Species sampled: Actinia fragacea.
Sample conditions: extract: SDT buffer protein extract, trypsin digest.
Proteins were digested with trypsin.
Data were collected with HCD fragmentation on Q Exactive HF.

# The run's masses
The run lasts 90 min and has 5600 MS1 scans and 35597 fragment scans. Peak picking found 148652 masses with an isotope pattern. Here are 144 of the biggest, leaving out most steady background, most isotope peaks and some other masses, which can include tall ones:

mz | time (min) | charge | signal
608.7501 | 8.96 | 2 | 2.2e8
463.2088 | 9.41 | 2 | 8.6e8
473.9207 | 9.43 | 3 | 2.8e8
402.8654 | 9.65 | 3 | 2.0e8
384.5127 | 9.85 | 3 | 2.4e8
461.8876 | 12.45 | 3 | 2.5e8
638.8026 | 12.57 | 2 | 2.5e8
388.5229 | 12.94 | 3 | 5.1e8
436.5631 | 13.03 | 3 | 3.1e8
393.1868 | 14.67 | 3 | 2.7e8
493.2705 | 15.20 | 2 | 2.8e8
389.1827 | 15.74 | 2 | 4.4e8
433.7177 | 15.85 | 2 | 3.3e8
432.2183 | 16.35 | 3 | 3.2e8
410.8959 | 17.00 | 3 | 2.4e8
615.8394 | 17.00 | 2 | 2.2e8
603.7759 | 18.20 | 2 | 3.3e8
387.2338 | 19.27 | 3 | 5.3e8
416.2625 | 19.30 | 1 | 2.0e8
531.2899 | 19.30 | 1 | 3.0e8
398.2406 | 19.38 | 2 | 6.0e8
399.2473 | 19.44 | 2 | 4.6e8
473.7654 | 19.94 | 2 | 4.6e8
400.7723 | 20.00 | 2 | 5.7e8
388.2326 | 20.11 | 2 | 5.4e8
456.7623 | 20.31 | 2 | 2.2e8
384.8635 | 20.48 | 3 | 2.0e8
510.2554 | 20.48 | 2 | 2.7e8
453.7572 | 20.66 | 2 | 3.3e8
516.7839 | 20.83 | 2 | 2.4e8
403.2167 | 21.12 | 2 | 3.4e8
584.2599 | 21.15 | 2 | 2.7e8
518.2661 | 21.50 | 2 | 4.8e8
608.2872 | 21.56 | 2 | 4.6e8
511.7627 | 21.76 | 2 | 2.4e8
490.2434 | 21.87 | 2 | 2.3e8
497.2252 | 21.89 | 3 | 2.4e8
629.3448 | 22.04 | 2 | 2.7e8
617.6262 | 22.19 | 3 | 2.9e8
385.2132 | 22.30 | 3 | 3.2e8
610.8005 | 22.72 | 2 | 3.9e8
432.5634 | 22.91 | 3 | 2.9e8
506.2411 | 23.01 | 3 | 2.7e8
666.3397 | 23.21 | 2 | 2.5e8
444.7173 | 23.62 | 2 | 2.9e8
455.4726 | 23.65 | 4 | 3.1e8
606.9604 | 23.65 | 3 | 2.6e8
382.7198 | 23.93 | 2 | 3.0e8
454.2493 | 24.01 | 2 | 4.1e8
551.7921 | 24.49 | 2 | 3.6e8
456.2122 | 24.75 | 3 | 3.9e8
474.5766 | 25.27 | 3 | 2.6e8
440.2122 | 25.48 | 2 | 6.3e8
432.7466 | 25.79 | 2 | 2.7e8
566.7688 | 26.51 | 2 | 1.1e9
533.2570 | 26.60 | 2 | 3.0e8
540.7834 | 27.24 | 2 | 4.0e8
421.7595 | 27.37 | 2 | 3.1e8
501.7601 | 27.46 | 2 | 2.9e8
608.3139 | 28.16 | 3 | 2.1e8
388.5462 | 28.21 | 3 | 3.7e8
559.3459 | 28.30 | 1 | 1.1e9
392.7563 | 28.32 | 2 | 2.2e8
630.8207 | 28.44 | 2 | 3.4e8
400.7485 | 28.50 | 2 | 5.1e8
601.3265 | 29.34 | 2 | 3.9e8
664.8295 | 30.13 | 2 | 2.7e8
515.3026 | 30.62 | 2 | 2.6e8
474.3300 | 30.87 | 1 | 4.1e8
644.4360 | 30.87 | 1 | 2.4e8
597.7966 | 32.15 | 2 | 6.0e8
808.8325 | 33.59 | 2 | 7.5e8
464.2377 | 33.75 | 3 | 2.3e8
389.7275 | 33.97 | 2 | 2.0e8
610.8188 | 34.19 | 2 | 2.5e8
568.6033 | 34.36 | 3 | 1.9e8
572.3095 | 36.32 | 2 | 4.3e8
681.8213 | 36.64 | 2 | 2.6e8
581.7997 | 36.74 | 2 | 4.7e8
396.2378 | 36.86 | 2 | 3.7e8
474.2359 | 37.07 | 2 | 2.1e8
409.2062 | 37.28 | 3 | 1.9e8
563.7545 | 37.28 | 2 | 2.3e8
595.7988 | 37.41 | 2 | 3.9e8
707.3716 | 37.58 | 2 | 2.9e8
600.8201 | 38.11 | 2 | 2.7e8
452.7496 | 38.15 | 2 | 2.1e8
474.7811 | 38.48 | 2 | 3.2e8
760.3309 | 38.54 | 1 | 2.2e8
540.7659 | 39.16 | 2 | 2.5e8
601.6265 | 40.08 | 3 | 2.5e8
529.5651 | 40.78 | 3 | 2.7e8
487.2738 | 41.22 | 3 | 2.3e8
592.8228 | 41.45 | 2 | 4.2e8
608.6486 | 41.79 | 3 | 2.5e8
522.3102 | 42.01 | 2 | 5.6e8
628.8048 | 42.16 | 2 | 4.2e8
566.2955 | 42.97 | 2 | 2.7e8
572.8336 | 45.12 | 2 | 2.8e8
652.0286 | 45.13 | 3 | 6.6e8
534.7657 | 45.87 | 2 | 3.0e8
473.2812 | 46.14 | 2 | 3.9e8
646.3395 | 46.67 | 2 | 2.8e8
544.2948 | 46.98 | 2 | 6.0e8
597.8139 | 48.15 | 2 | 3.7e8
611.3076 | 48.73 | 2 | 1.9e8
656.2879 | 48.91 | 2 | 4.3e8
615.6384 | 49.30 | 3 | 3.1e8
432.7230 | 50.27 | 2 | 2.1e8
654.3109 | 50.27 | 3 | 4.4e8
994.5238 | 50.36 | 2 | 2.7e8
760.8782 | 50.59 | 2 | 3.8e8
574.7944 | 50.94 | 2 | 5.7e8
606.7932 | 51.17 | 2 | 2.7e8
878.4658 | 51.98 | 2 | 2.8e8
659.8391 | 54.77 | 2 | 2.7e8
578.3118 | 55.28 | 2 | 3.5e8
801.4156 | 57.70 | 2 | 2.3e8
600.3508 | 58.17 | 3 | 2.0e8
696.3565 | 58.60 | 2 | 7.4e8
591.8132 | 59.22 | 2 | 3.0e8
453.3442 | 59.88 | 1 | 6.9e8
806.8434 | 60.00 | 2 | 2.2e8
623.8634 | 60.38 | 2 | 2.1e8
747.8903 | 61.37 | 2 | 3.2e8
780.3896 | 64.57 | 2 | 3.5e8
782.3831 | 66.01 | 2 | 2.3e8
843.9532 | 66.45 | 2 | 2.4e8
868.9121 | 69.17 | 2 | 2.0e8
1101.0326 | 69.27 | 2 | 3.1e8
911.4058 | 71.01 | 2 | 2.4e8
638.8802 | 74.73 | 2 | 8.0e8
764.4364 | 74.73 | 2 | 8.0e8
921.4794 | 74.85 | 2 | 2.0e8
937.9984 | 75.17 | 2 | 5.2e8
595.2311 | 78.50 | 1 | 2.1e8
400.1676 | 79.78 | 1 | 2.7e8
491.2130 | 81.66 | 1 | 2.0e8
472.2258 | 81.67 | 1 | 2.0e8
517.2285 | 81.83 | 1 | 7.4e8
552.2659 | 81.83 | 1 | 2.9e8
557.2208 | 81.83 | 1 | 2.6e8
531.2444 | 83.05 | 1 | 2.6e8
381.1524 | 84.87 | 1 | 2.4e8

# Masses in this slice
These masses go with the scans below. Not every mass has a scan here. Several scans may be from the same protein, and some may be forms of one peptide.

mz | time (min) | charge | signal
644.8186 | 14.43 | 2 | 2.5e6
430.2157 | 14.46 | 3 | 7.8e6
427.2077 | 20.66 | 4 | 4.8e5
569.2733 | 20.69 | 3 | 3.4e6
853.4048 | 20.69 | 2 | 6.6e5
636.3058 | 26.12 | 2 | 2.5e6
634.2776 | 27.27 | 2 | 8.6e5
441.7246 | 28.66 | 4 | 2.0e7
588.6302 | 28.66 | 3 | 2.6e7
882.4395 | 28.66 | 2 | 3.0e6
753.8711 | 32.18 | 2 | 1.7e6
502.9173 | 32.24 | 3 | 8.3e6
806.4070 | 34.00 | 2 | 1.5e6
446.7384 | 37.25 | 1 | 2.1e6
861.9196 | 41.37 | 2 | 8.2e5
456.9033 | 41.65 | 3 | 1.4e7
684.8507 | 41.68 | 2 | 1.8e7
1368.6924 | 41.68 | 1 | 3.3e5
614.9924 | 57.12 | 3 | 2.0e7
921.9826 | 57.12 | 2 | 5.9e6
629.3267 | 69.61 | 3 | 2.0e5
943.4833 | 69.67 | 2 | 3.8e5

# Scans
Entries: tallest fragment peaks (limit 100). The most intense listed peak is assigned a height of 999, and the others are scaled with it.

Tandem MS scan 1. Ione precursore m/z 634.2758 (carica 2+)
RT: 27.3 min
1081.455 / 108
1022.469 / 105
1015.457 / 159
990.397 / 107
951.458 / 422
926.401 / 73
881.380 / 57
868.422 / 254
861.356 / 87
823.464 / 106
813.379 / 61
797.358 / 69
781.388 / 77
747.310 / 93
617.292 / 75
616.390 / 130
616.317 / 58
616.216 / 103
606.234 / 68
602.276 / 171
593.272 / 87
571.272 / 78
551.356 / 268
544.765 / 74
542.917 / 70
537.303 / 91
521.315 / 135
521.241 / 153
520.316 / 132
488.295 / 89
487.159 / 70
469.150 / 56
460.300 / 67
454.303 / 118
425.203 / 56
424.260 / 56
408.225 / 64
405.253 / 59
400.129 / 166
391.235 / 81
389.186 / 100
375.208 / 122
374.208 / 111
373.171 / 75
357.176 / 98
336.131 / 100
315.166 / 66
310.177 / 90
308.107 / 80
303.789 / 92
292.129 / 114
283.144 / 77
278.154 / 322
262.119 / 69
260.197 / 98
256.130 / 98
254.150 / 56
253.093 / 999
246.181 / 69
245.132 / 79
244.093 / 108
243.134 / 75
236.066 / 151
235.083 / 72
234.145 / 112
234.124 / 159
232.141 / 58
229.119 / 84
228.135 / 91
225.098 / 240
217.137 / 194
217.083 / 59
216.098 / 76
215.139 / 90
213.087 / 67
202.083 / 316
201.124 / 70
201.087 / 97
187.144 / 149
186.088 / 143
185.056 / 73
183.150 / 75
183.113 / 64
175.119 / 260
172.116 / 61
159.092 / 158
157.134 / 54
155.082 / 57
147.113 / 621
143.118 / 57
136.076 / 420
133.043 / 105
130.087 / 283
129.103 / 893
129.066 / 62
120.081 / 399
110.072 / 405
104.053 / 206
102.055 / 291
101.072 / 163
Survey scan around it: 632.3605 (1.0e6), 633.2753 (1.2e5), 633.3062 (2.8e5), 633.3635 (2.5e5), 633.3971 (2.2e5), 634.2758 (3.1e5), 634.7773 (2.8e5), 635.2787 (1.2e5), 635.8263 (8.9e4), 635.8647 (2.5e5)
Peptide call: DHM(ox)SFINEMK, near certain, 99%
Protein: Spectrin alpha chain, non-erythrocytic 1-like (LOC116308157, A0A6P8J9G7, Actinia tenebrosa)
Assignments: 253.093 b2, 129.103 y1-H2O, 147.113 y1, 951.458 y8-CH4SO, 110.072 immonium H, 120.081 immonium F, 278.154 y2, 102.055 immonium E, 130.087 y1-NH3, 868.422 y7, 225.098 a2, 104.053 immonium M, 602.276 precursor-CH4SO^2, 400.129 b3, 1015.457 y8, 521.241 y4, 990.397 b8, 616.216 b5-H2O, 336.131 b3-CH4SO, 389.186 y3-H2O, 357.176 int. INE, 747.310 b6, 861.356 b7, 781.388 y6, 617.292 y5-NH3, 926.401 b8-CH4SO, 235.083 b2-H2O, 487.159 b4, 797.358 b7-CH4SO, 616.317 y5-H2O, 469.150 b4-H2O

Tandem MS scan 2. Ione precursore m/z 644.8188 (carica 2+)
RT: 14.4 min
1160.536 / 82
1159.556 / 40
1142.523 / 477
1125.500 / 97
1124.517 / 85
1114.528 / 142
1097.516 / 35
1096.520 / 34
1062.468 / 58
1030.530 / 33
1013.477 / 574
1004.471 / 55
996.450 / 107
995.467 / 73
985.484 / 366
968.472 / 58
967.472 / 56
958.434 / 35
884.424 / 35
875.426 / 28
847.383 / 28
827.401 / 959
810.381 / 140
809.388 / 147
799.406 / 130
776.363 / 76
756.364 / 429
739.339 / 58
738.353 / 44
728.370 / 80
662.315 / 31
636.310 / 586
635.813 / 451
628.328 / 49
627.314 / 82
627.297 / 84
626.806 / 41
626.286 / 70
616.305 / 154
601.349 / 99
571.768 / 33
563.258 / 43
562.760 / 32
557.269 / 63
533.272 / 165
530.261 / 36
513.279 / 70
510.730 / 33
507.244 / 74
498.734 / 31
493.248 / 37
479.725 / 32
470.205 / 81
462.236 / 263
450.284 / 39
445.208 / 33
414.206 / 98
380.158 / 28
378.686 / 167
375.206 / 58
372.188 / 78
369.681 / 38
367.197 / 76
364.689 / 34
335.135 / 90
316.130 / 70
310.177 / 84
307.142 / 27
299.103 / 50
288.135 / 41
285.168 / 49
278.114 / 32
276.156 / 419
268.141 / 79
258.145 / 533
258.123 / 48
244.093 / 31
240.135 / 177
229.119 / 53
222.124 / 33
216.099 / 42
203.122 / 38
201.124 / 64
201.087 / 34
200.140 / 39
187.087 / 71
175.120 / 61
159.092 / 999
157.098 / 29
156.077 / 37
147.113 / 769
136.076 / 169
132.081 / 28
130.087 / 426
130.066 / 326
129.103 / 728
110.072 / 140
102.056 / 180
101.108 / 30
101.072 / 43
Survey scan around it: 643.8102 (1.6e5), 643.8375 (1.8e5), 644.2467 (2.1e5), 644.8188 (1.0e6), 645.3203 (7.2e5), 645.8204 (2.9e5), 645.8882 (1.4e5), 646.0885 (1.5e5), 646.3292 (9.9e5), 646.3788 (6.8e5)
Peptide call: QREVNEAWEK, near certain, 99%
Protein: Spectrin alpha chain, non-erythrocytic 1-like (LOC116308157, A0A6P8J9G7, Actinia tenebrosa)
Assignments: 159.092 immonium W, 827.401 b7, 147.113 y1, 129.103 y1-H2O, 636.310 precursor-NH3^2, 1013.477 b8, 258.145 y2-H2O, 1142.523 b9, 635.813 precursor-H2O^2, 756.364 b6, 130.087 y1-NH3, 276.156 y2, 985.484 a8, 462.236 y3, 102.056 immonium E, 378.686 b6^2, 533.272 y4, 809.388 b7-H2O, 1114.528 a9, 810.381 b7-NH3, 799.406 a7, 996.450 b8-NH3, 414.206 b3, 1125.500 b9-NH3, 1124.517 b9-H2O, 728.370 a6, 268.141 b2-NH3, 776.363 y6, 507.244 b8^2, 995.467 b8-H2O, 316.130 int. WE, 513.279 b4, 201.124 int. EV-CO, 739.339 b6-NH3, 1004.471 y8, 229.119 int. EV, 285.168 b2, 258.123 int. AW, 738.353 b6-H2O, 563.258 b9-NH3^2, 101.072 a1, 216.099 int. NE-CO, 288.135 int. WE-CO, 369.681 b6-H2O^2, 201.087 int. EA, 571.768 b9^2, 445.208 y3-NH3, 562.760 b9-H2O^2, 662.315 y5, 244.093 int. NE, 498.734 b8-NH3^2, 101.108 immonium K, 875.426 y7

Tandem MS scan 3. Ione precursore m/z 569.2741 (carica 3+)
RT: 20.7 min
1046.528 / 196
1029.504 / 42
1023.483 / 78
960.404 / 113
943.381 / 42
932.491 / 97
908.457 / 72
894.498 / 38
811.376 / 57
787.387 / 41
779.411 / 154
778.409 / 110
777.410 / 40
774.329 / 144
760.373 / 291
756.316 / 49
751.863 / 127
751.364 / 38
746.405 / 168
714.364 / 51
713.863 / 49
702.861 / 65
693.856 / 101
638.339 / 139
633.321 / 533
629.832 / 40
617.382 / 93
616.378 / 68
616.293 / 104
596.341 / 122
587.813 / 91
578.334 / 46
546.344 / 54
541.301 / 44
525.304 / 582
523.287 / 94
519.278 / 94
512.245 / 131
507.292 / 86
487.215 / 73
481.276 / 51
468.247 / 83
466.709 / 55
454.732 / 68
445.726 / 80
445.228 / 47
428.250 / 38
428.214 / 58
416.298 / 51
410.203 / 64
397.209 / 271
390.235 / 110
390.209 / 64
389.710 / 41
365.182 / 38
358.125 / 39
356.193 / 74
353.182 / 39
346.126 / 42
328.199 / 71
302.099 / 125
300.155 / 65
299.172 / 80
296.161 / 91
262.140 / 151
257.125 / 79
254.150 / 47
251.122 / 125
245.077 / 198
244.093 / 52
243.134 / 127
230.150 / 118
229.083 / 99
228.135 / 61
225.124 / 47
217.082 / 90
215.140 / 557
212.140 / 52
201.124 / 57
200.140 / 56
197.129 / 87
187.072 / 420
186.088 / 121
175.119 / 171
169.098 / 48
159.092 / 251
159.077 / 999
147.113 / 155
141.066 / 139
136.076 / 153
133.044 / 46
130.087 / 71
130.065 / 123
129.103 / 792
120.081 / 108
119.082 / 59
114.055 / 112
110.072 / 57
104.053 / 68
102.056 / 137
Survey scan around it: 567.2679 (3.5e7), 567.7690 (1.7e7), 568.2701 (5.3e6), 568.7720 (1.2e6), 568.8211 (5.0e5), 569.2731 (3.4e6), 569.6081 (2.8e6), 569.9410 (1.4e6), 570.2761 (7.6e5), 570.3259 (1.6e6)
Peptide call: DADETKNWINEKDK, near certain, 99%
Protein: Spectrin alpha chain, non-erythrocytic 1-like (LOC116308157, A0A6P8J9G7, Actinia tenebrosa)
Assignments: 159.077 a2, 129.103 y1-H2O, 633.321 y5, 187.072 b2, 760.373 y12^2, 159.092 immonium W, 1046.528 y8, 746.405 y6, 147.113 y1, 262.140 y2, 774.329 b7, 638.339 y10^2, 102.056 immonium E, 751.863 y12-NH3^2, 302.099 b3, 960.404 b8, 390.235 y3, 616.293 y5-NH3, 693.856 y11-H2O^2, 932.491 y7, 519.278 y4, 587.813 y9^2, 487.215 int. NEKD, 130.087 y1-NH3, 702.861 y11^2, 756.316 b7-H2O, 346.126 int. DET, 943.381 b8-NH3, 1029.504 y8-NH3, 751.364 y12-H2O^2

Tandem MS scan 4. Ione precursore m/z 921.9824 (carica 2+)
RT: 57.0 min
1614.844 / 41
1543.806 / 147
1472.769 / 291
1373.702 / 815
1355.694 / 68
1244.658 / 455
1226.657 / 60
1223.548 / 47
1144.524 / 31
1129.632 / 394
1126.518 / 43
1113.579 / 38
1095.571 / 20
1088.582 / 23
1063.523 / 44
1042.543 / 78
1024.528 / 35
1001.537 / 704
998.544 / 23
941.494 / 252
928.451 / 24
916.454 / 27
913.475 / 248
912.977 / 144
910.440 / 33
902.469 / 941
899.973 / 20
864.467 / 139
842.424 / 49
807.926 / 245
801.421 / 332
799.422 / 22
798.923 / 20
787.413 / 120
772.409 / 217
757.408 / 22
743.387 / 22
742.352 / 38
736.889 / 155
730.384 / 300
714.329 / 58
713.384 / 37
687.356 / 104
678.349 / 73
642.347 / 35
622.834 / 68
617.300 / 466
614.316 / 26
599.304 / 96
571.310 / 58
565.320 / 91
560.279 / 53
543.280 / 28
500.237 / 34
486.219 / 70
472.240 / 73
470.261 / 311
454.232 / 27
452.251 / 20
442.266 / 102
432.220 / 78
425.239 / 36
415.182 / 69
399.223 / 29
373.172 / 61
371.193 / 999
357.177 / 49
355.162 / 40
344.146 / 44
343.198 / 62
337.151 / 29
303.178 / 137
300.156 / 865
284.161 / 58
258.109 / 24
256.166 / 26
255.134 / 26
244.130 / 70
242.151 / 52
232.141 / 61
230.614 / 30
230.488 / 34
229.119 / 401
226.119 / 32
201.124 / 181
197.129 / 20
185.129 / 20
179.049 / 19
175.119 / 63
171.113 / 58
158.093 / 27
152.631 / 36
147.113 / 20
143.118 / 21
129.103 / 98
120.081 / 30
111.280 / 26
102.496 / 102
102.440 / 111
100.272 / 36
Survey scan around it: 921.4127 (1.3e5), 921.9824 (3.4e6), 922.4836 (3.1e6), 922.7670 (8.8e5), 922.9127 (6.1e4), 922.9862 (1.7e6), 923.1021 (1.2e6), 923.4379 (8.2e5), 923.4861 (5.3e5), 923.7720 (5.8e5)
Peptide call: DLAAVEDKVTALGQEAGR, near certain, 99%
Protein: Spectrin alpha chain, non-erythrocytic 1-like (LOC116308157, A0A6P8J9G7, Actinia tenebrosa)
Assignments: 371.193 b4, 902.469 y9, 300.156 b3, 1373.702 y13, 1001.537 y10, 617.300 y6, 1244.658 y12, 229.119 b2, 1129.632 y11, 801.421 y8, 470.261 b5, 730.384 y7, 1472.769 y14, 941.494 b9, 913.475 precursor-NH3^2, 807.926 y16^2, 772.409 y15^2, 201.124 a2, 736.889 y14^2, 1543.806 y15, 912.977 precursor-H2O^2, 864.467 y17^2, 303.178 y3, 687.356 y13^2, 442.266 a5, 599.304 b6, 565.320 y11^2, 1042.543 b10, 432.220 y4, 472.240 int. VEDK, 678.349 y13-H2O^2, 244.130 int. DK, 415.182 int. AVED, 1355.694 y13-H2O, 622.834 y12^2, 175.119 y1, 343.198 a4, 232.141 y2, 373.172 int. EDK, 1226.657 b12, 171.113 int. AV, 714.329 b7, 571.310 a6, 560.279 y5, 242.151 int. AAV, 842.424 b8, 344.146 int. VED, 1614.844 y16, 355.162 int. EDK-H2O, 1113.579 b11, 1024.528 b10-H2O, 642.347 b13^2, 158.093 y1-NH3, 614.316 y12-NH3^2, 256.166 int. LAA, 258.109 int. QE, 799.422 y16-H2O^2+i, 143.118 int. AV-CO, 798.923 y16-H2O^2, 185.129 int. LA, 452.251 b5-H2O, 1095.571 b11-H2O
Further peaks fit a co-eluting peptide: AYHEQLSVSEITNAC(cam)FEPANQMVK/3 at m/z 922.77, with 147.113 y1, 742.352 b6, 787.413 y7, 916.454 y8, 928.451 b8, 1063.523 y9, 1144.524 b10, 1223.548 y10

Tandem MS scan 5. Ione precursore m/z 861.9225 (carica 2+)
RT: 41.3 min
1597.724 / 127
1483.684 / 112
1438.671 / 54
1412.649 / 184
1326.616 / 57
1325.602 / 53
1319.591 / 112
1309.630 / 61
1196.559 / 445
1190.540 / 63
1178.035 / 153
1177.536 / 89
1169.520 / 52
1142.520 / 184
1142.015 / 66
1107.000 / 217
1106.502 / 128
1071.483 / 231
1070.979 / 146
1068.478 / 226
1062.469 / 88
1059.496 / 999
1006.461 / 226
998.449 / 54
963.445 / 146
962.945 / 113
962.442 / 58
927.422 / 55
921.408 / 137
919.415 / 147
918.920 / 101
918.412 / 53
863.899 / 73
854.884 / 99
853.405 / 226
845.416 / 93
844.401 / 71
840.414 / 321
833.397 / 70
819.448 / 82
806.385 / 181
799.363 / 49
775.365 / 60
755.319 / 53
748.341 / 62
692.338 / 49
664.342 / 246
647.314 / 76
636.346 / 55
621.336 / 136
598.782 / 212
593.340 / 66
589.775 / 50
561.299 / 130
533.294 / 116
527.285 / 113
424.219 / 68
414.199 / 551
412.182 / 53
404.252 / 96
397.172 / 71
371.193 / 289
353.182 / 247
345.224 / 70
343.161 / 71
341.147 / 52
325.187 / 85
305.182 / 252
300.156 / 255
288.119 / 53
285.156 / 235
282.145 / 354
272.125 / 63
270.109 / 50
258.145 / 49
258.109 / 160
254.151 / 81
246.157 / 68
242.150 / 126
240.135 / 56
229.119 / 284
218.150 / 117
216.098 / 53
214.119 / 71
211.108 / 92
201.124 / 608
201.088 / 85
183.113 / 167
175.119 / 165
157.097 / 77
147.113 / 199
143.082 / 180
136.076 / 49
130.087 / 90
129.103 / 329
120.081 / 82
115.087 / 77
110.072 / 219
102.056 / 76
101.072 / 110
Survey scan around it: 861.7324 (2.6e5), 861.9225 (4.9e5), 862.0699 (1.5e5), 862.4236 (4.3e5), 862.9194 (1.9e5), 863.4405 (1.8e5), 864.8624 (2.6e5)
Peptide call: (carb)-LQEIHPENADEVSAK, very likely, 90%
Protein: Spectrin alpha chain, non-erythrocytic 1-like (LOC116308157, A0A6P8J9G7, Actinia tenebrosa)
Assignments: 1059.496 y10, 201.124 y2-NH3, 414.199 b3, 1196.559 y11, 129.103 a1, 371.193 int. QEI, 229.119 int. EV, 305.182 y3, 353.182 int. QEI-H2O, 664.342 b5, 285.156 b2, 853.405 precursor-NH3^2, 110.072 immonium H, 598.782 y11^2, 147.113 y1, 258.109 int. QE, 218.150 y2, 533.294 y5, 527.285 b4, 1319.591 b11, 101.072 immonium Q, 404.252 y4, 211.108 int. EV-H2O, 130.087 y1-NH3, 157.097 b1, 647.314 b5-NH3, 102.056 immonium E, 397.172 b3-NH3, 833.397 y8, 1190.540 b10, 1309.630 y12, 775.365 y14-NH3^2, 962.442 y9, 240.135 int. VSA-H2O, 636.346 a5, 1438.671 y13, 412.182 int. PENA, 341.147 int. PEN, 589.775 y11-H2O^2, 258.145 int. VSA

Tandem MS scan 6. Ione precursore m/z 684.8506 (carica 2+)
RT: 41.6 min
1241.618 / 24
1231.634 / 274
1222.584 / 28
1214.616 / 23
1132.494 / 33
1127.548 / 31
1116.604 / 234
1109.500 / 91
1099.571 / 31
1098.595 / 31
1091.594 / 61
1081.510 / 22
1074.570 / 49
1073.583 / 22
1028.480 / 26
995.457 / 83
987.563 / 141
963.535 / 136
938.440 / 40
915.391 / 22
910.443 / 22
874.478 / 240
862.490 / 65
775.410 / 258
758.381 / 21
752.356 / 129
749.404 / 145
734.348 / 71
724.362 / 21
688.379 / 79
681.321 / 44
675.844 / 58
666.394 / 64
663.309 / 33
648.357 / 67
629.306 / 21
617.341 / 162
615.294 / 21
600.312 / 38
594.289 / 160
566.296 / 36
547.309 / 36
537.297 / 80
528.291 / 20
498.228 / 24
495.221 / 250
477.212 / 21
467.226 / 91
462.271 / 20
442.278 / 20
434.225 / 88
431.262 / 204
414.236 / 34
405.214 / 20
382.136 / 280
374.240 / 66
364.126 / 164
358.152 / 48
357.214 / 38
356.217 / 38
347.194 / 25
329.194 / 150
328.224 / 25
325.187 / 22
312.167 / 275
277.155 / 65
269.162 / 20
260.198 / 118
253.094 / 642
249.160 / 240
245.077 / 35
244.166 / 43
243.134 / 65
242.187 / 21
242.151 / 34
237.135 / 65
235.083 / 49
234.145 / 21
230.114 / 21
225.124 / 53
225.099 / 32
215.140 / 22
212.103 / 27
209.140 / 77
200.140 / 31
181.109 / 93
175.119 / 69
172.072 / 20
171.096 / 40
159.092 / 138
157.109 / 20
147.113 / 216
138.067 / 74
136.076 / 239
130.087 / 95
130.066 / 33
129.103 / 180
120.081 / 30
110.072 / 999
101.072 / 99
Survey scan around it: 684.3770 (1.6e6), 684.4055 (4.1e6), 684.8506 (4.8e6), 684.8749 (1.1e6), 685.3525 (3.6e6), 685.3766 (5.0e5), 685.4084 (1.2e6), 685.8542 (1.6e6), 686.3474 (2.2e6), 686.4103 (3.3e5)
Peptide call: HDEIVSAWGNLK, near certain, 99%
Protein: Spectrin alpha chain, non-erythrocytic 1-like (LOC116308157, A0A6P8J9G7, Actinia tenebrosa)
Assignments: 110.072 immonium H, 253.094 b2, 382.136 b3, 1231.634 y11, 775.410 y7, 495.221 b4, 874.478 y8, 1116.604 y10, 147.113 y1, 431.262 y4, 129.103 y1-H2O, 364.126 b3-H2O, 617.341 y5, 594.289 b5, 987.563 y9, 159.092 immonium W, 752.356 b7, 260.198 y2, 130.087 y1-NH3, 1109.500 b10, 467.226 a4, 995.457 b9, 688.379 y6, 734.348 b7-H2O, 374.240 y3, 243.134 int. EI, 675.844 precursor-H2O^2, 225.124 int. EI-H2O, 235.083 b2-H2O, 358.152 int. WGN, 681.321 b6, 938.440 b8, 357.214 y3-NH3, 600.312 y5-NH3, 566.296 a5, 245.077 int. DE, 414.236 y4-NH3, 663.309 b6-H2O, 225.099 a2, 1099.571 y10-NH3, 1098.595 y10-H2O, 1222.584 b11, 498.228 b9^2, 1214.616 y11-NH3, 1081.510 a10, 215.140 int. EI-CO, 910.443 a8, 724.362 a7, 242.187 y2-H2O, 758.381 y7-NH3, 477.212 b4-H2O, 172.072 int. GN

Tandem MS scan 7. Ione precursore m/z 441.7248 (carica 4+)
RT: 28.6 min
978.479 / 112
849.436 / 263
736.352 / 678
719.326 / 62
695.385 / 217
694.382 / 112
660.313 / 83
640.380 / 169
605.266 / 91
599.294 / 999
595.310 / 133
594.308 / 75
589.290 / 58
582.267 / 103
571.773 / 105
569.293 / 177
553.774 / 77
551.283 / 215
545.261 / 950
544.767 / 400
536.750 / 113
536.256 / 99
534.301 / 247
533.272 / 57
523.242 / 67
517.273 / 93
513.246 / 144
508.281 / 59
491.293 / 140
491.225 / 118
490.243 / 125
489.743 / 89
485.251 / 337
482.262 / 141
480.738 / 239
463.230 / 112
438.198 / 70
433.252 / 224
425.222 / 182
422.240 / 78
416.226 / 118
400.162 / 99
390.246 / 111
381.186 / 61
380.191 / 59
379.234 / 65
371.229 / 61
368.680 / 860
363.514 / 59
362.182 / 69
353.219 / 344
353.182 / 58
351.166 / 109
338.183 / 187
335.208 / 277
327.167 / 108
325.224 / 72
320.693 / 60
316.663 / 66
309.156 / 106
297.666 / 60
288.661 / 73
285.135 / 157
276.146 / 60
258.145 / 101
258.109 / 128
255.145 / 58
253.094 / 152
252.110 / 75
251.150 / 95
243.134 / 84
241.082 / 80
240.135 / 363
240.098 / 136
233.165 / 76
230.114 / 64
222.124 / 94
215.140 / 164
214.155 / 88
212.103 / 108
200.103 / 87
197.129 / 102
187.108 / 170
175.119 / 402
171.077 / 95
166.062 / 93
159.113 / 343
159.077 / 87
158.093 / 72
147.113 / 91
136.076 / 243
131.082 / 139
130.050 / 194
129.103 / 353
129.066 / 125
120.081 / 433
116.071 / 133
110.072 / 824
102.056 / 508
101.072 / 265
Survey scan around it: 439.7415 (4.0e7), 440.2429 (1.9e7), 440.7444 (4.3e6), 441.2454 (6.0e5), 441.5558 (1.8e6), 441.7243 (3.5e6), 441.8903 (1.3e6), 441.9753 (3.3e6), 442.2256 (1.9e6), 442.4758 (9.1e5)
Peptide call: EKLESAQEIHNFYR, near certain, 99%
Protein: Spectrin alpha chain, non-erythrocytic 1-like (LOC116308157, A0A6P8J9G7, Actinia tenebrosa)
Assignments: 599.294 y4, 545.261 y8-NH3^2, 368.680 y5^2, 110.072 immonium H, 736.352 y5, 102.056 a1, 120.081 immonium F, 175.119 y1, 544.767 y8-H2O^2, 240.135 b2-H2O, 353.219 b3-H2O, 485.251 y3, 101.072 immonium Q, 849.436 y6, 136.076 immonium Y, 480.738 y7-H2O^2, 338.183 y2, 425.222 y6^2, 569.293 b5-H2O, 215.140 int. LE-CO, 482.262 b4-H2O, 131.082 int. SA-CO, 240.098 int. QE-H2O, 258.109 int. QE, 978.479 y7, 582.267 y4-NH3, 258.145 b2, 251.150 int. IH, 489.743 y7^2, 200.103 int. AQ, 159.077 int. SA, 243.134 int. LE, 553.774 y8^2, 252.110 int. HN, 158.093 y1-NH3, 362.182 int. EIH-H2O, 230.114 int. QE-CO, 719.326 y5-NH3, 371.229 b3, 380.191 int. EIH, 589.290 y9^2

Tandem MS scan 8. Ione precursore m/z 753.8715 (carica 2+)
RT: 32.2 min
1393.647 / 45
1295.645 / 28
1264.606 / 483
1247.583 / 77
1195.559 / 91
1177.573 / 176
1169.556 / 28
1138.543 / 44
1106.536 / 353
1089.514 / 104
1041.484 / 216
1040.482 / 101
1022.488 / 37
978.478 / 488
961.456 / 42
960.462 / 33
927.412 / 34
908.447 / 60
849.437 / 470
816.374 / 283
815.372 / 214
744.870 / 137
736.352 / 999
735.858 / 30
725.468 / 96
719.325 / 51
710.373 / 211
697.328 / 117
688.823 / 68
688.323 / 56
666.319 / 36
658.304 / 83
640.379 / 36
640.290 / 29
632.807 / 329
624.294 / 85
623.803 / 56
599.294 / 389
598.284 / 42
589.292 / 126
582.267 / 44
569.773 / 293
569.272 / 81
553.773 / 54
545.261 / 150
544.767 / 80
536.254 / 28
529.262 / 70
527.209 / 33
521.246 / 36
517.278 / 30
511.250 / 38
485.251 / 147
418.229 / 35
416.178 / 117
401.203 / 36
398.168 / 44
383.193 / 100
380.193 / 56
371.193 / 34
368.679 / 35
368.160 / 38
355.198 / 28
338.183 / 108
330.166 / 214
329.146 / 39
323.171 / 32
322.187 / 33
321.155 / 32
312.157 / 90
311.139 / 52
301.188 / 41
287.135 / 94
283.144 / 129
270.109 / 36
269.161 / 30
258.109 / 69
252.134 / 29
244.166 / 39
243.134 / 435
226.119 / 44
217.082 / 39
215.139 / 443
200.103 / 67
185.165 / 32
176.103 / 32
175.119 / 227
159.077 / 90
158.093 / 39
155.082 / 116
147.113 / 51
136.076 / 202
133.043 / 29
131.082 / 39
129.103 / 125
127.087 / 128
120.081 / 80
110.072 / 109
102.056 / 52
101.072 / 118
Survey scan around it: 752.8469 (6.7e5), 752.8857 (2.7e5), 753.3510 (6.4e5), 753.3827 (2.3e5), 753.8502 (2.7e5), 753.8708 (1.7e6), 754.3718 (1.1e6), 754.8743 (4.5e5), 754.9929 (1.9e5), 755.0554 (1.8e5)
Compared with scan 7, this peptide measures about 257.14 Da lighter. Shared peaks include scan 7's y2, y3, y4, y5, y6, y7, y8^2 and y9^2.
Peptide call: LESAQEIHNFYR, near certain, 99%
Protein: Spectrin alpha chain, non-erythrocytic 1-like (LOC116308157, A0A6P8J9G7, Actinia tenebrosa)
Assignments: 736.352 y5, 978.478 y7, 1264.606 y10, 849.437 y6, 215.139 a2, 243.134 b2, 599.294 y4, 1106.536 y8, 632.807 y10^2, 175.119 y1, 330.166 b3, 136.076 immonium Y, 1177.573 y9, 545.261 y8-NH3^2, 485.251 y3, 744.870 precursor-H2O^2, 283.144 int. FY-CO, 589.292 y9^2, 101.072 immonium Q, 416.178 int. ESAQ, 697.328 y11^2, 110.072 immonium H, 338.183 y2, 1089.514 y8-NH3, 383.193 b4-H2O, 287.135 int. SAQ, 159.077 int. SA, 312.157 b3-H2O, 624.294 y10-NH3^2, 658.304 b6, 544.767 y8-H2O^2, 120.081 immonium F, 1247.583 y10-NH3, 529.262 b5, 258.109 int. QE, 688.823 y11-H2O^2+i, 200.103 int. AQ, 908.447 b8, 688.323 y11-H2O^2, 380.193 int. EIH, 623.803 y10-H2O^2, 553.773 y8^2, 102.056 immonium E, 311.139 int. FY, 719.325 y5-NH3, 1393.647 y11, 582.267 y4-NH3, 961.456 y7-NH3, 329.146 int. AQE, 158.093 y1-NH3, 131.082 int. SA-CO, 217.082 int. ES, 511.250 b5-H2O, 1022.488 b9, 401.203 b4, 371.193 int. QEI, 960.462 y7-H2O, 321.155 y2-NH3, 640.290 b6-H2O, 1169.556 b10

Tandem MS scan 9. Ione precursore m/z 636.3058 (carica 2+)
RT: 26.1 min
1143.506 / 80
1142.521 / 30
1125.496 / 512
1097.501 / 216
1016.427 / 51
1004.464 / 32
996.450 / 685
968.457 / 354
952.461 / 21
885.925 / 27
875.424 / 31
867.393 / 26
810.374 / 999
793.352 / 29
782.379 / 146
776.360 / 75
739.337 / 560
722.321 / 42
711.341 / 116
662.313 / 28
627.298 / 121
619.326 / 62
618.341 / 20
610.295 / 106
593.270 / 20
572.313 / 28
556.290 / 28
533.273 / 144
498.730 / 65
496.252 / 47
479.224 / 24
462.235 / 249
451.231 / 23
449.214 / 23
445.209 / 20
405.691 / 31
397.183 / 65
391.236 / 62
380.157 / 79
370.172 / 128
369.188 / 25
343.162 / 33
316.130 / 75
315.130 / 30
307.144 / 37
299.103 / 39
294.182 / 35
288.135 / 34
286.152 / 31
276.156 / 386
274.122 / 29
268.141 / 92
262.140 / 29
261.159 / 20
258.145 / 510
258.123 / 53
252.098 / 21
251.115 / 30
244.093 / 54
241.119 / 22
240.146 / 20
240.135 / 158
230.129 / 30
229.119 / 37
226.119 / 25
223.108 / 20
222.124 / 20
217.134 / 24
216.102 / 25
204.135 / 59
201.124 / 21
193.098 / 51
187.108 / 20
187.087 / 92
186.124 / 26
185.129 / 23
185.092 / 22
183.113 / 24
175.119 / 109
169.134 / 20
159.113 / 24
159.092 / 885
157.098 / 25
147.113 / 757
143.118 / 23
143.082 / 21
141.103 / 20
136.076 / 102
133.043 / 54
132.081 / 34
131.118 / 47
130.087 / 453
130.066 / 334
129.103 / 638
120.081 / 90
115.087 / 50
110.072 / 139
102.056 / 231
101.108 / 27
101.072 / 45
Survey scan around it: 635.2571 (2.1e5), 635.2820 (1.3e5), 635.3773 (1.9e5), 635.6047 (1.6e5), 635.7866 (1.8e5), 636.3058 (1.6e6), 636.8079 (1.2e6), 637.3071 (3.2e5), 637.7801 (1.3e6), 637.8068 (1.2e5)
Against scan 2, this peptide measures about 17.03 Da lighter. The peaks in common include that scan's y1, y2, y3, y4, y5, y6, y7 and y8. Moved by the same mass, divided by the ion's charge: that scan's b2 to 268.141, b3 to 397.183, b4 to 496.252, b6 to 739.337, b6^2 to 370.172.
Peptide call: (pyro)-QREVNEAWEK, near certain, 99%
Protein: Spectrin alpha chain, non-erythrocytic 1-like (LOC116308157, A0A6P8J9G7, Actinia tenebrosa)
Assignments: 810.374 b7, 159.092 immonium W, 147.113 y1, 996.450 b8, 129.103 y1-H2O, 739.337 b6, 1125.496 b9, 258.145 y2-H2O, 130.087 y1-NH3, 276.156 y2, 968.457 a8, 462.235 y3, 102.056 immonium E, 1097.501 a9, 782.379 a7, 533.273 y4, 370.172 b6^2, 627.298 precursor-H2O^2, 711.341 a6, 610.295 b5, 268.141 b2, 380.157 b3-NH3, 776.360 y6, 316.130 int. WE, 498.730 b8^2, 397.183 b3, 244.093 int. NE, 258.123 int. AW, 496.252 b4, 101.072 immonium Q, 229.119 int. EV, 288.135 int. WE-CO, 343.162 int. EVN, 1004.464 y8, 875.424 y7, 405.691 b7^2, 286.152 int. RE, 315.130 int. NEA, 230.129 int. AW-CO, 251.115 b2-NH3, 793.352 b7-NH3, 662.313 y5, 101.108 immonium K, 369.188 a3, 479.224 b4-NH3, 201.124 int. EV-CO, 240.146 a2, 445.209 y3-NH3, 593.270 b5-NH3

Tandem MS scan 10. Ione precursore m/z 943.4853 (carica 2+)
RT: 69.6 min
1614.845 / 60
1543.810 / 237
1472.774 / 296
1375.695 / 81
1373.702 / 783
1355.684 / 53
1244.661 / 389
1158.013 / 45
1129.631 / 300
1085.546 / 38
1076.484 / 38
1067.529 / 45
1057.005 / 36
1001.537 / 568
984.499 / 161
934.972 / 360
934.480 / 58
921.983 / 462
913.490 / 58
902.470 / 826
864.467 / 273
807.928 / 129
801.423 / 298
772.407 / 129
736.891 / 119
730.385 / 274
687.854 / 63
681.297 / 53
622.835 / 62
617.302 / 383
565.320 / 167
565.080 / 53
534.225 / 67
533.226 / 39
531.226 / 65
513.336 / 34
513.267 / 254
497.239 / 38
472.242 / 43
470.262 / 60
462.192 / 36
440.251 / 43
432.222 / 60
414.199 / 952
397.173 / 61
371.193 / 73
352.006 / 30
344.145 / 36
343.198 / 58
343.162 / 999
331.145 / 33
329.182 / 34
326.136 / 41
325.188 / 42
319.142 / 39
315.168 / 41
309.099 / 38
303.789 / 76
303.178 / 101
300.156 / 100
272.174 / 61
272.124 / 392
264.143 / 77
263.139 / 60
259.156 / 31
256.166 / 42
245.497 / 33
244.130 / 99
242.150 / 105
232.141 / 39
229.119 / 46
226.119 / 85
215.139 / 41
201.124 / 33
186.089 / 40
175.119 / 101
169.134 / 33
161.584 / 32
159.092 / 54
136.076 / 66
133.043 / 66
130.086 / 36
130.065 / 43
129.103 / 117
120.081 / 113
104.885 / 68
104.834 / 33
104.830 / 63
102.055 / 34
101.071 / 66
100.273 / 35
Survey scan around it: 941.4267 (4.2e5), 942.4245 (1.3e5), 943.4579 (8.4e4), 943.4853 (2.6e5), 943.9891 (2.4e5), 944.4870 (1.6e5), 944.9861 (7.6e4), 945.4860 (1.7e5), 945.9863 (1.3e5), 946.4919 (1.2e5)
Against scan 4, the neutral mass is about 43.01 Da heavier. The peaks in common include scan 4's y13, y14, y14^2, y15, y15^2, y16, y16^2 and y17^2. Moved by the same mass: that scan's b2 to 272.124, b3 to 343.162, b4 to 414.199, b5 to 513.267, b9 to 984.499.
Peptide call: (carb)-DLAAVEDKVTALGQEAGR, very likely, 85%
Protein: Spectrin alpha chain, non-erythrocytic 1-like (LOC116308157, A0A6P8J9G7, Actinia tenebrosa)
Assignments: 343.162 b3, 414.199 b4, 902.470 y9, 1373.702 y13, 1001.537 y10, 272.124 b2, 1244.661 y12, 617.302 y6, 934.972 precursor-NH3^2, 1129.631 y11, 801.423 y8, 1472.774 y14, 730.385 y7, 864.467 y17^2, 513.267 b5, 1543.810 y15, 565.320 y11^2, 984.499 b9, 807.928 y16^2, 772.407 y15^2, 736.891 y14^2, 242.150 int. AAV, 303.178 y3, 175.119 y1, 300.156 int. AVE, 244.130 a2, 371.193 int. AAVE, 101.071 immonium Q, 622.835 y12^2, 432.222 y4, 1614.845 y16, 934.480 precursor-H2O^2, 343.198 int. DKV, 1355.684 y13-H2O, 229.119 int. VE, 1067.529 b10-H2O, 472.242 int. VEDK, 256.166 int. LAA, 315.168 a3, 326.136 int. VED-H2O, 186.089 int. GQ, 232.141 y2, 1085.546 b10, 344.145 int. VED, 102.055 immonium E, 201.124 int. VT

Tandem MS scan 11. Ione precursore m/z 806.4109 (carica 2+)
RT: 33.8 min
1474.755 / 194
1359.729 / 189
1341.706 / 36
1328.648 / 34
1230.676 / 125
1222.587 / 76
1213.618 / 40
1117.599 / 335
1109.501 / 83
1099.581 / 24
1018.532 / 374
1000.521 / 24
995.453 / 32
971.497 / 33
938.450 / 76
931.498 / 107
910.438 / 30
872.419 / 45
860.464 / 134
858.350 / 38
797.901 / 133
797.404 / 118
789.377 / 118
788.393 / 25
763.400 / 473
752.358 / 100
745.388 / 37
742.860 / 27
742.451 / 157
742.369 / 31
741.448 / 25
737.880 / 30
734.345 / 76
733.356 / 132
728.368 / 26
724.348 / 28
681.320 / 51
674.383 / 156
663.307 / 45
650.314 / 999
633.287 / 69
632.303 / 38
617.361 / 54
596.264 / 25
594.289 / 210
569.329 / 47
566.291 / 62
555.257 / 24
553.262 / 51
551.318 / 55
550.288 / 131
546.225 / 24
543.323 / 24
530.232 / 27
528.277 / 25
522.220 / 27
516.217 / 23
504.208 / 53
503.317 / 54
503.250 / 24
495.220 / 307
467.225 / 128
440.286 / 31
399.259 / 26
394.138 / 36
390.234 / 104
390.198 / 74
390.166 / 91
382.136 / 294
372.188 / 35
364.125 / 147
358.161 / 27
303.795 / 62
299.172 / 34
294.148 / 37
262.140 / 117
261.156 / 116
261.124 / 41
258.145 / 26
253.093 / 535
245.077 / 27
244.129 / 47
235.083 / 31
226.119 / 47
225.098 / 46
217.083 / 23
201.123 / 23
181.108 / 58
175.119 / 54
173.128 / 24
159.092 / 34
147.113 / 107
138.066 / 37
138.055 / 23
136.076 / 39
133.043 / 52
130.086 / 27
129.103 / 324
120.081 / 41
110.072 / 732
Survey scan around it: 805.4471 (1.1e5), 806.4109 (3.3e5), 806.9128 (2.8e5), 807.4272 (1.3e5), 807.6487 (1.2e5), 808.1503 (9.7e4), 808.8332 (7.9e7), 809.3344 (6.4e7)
Relative to scan 6, the neutral mass is about 243.12 Da heavier. The peaks in common include scan 6's b4, b5, b6, b7, b9, b10, b11 and y1. Moved by the same mass: that scan's y2 to 503.317 (y4 here), y3 to 617.361 (y5 here), y4 to 674.383 (y6 here), y5 to 860.464 (y7 here), y6 to 931.498 (y8 here).
Peptide call: HDEIVSAWGNLKDK, near certain, 99%
Protein: Spectrin alpha chain, non-erythrocytic 1-like (LOC116308157, A0A6P8J9G7, Actinia tenebrosa)
Assignments: 110.072 immonium H, 253.093 b2, 1018.532 y9, 1117.599 y10, 129.103 y1-H2O, 495.220 b4, 382.136 b3, 594.289 b5, 1474.755 y13, 1359.729 y12, 674.383 y6, 364.125 b3-H2O, 860.464 y7, 797.901 precursor-NH3^2, 733.356 b13^2, 467.225 a4, 1230.676 y11, 797.404 precursor-H2O^2, 262.140 y2, 931.498 y8, 147.113 y1, 390.234 y3, 752.358 b7, 1109.501 b10, 734.345 b7-H2O, 1222.587 b11, 566.291 a5, 503.317 y4, 617.361 y5, 681.320 b6, 244.129 y2-H2O, 225.098 a2, 663.307 b6-H2O, 1341.706 y12-H2O, 159.092 immonium W, 995.453 b9, 235.083 b2-H2O, 737.880 y13^2, 724.348 b13-H2O^2, 245.077 int. DE, 130.086 y1-NH3, 358.161 int. DEI, 258.145 int. VSA, 1000.521 y9-H2O, 555.257 b10^2, 1099.581 y10-H2O, 217.083 int. DE-CO

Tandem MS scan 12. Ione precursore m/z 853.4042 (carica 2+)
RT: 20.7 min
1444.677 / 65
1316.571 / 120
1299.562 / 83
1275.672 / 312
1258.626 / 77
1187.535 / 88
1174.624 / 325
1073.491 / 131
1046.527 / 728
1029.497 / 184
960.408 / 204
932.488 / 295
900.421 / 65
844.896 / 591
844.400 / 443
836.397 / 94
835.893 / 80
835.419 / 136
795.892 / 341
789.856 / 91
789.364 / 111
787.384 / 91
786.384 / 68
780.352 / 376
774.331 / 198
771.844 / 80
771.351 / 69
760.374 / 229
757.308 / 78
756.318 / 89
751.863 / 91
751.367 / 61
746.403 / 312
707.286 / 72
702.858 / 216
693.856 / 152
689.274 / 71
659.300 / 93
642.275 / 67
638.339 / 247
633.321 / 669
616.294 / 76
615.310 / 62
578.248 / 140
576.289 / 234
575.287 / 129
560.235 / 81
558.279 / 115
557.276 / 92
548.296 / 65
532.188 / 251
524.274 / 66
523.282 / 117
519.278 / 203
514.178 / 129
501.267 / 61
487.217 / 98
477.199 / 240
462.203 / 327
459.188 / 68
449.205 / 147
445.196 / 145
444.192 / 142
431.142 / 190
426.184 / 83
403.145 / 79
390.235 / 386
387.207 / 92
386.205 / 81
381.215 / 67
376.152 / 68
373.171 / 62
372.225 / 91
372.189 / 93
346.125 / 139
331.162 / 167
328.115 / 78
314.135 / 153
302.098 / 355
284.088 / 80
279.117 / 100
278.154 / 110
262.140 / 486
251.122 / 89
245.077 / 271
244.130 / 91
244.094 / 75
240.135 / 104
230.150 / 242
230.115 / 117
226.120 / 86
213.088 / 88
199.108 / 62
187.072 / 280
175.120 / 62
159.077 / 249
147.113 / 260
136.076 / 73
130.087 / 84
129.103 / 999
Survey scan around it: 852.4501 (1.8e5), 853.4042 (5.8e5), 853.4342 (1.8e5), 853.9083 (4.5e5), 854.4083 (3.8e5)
Same neutral mass as scan 3, in a different charge state and at about the same time. The peaks in common include that scan's y4, y5, y6, y7, y8, y10^2, y11^2 and y12^2.
Peptide call: DADETKNWINEKDK, near certain, 99%
Protein: Spectrin alpha chain, non-erythrocytic 1-like (LOC116308157, A0A6P8J9G7, Actinia tenebrosa)
Assignments: 129.103 y1-H2O, 1046.527 y8, 633.321 y5, 844.896 precursor-NH3^2, 262.140 y2, 844.400 precursor-H2O^2, 390.235 y3, 780.352 b13^2, 302.098 b3, 795.892 y13^2, 1174.624 y9, 746.403 y6, 1275.672 y10, 932.488 y7, 187.072 b2, 245.077 int. DE, 147.113 y1, 532.188 b5, 159.077 a2, 638.339 y10^2, 230.150 int. TK, 760.374 y12^2, 702.858 y11^2, 960.408 b8, 519.278 y4, 774.331 b7, 431.142 b4, 1029.497 y8-NH3, 693.856 y11-H2O^2, 346.125 int. DET, 1073.491 b9, 514.178 b5-H2O, 1316.571 b11, 487.217 int. NEKD, 372.189 int. NEK, 372.225 y3-H2O, 787.384 y13-NH3^2, 244.130 y2-H2O, 751.863 y12-NH3^2, 756.318 b7-H2O, 1187.535 b10, 130.087 y1-NH3, 1299.562 b11-NH3, 771.844 b13-NH3^2, 284.088 b3-H2O, 403.145 a4, 757.308 b7-NH3, 328.115 int. DET-H2O, 616.294 y5-NH3, 244.094 int. NE, 771.351 b13-H2O^2, 642.275 b6-H2O, 1444.677 b12, 373.171 int. EKD, 615.310 y5-H2O, 501.267 y4-H2O, 751.367 y12-H2O^2

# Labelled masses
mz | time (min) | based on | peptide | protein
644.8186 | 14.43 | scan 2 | QREVNEAWEK | Spectrin alpha chain, non-erythrocytic 1-like (A0A6P8J9G7)
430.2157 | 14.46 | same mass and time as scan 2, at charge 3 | QREVNEAWEK | Spectrin alpha chain, non-erythrocytic 1-like (A0A6P8J9G7)
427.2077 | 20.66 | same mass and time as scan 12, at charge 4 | DADETKNWINEKDK | Spectrin alpha chain, non-erythrocytic 1-like (A0A6P8J9G7)
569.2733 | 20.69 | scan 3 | DADETKNWINEKDK | Spectrin alpha chain, non-erythrocytic 1-like (A0A6P8J9G7)
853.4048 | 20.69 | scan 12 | DADETKNWINEKDK | Spectrin alpha chain, non-erythrocytic 1-like (A0A6P8J9G7)
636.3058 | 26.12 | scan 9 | (pyro)-QREVNEAWEK | Spectrin alpha chain, non-erythrocytic 1-like (A0A6P8J9G7)
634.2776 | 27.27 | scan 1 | DHM(ox)SFINEMK | Spectrin alpha chain, non-erythrocytic 1-like (A0A6P8J9G7)
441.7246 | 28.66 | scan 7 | EKLESAQEIHNFYR | Spectrin alpha chain, non-erythrocytic 1-like (A0A6P8J9G7)
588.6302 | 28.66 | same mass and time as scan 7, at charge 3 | EKLESAQEIHNFYR | Spectrin alpha chain, non-erythrocytic 1-like (A0A6P8J9G7)
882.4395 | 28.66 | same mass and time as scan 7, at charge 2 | EKLESAQEIHNFYR | Spectrin alpha chain, non-erythrocytic 1-like (A0A6P8J9G7)
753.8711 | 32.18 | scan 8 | LESAQEIHNFYR | Spectrin alpha chain, non-erythrocytic 1-like (A0A6P8J9G7)
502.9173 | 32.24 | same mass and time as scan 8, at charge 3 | LESAQEIHNFYR | Spectrin alpha chain, non-erythrocytic 1-like (A0A6P8J9G7)
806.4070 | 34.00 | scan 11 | HDEIVSAWGNLKDK | Spectrin alpha chain, non-erythrocytic 1-like (A0A6P8J9G7)
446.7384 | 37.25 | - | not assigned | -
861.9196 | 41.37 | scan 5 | (carb)-LQEIHPENADEVSAK | Spectrin alpha chain, non-erythrocytic 1-like (A0A6P8J9G7)
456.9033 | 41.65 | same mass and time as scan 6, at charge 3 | HDEIVSAWGNLK | Spectrin alpha chain, non-erythrocytic 1-like (A0A6P8J9G7)
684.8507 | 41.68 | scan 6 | HDEIVSAWGNLK | Spectrin alpha chain, non-erythrocytic 1-like (A0A6P8J9G7)
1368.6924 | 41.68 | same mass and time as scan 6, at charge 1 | HDEIVSAWGNLK | Spectrin alpha chain, non-erythrocytic 1-like (A0A6P8J9G7)
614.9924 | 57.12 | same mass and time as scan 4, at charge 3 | DLAAVEDKVTALGQEAGR | Spectrin alpha chain, non-erythrocytic 1-like (A0A6P8J9G7)
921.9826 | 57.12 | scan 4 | DLAAVEDKVTALGQEAGR | Spectrin alpha chain, non-erythrocytic 1-like (A0A6P8J9G7)
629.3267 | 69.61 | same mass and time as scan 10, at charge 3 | (carb)-DLAAVEDKVTALGQEAGR | Spectrin alpha chain, non-erythrocytic 1-like (A0A6P8J9G7)
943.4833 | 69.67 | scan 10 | (carb)-DLAAVEDKVTALGQEAGR | Spectrin alpha chain, non-erythrocytic 1-like (A0A6P8J9G7)

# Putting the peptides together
- Scans 1, 2, 3, 4, 5, 6, 7, 8, 9, 10, 11 and 12: 9 peptides of Spectrin alpha chain, non-erythrocytic 1-like (LOC116308157, A0A6P8J9G7, Actinia tenebrosa). These scans cover residues 233-242, 252-279, 306-352 and 375-384 of its 2414 residues.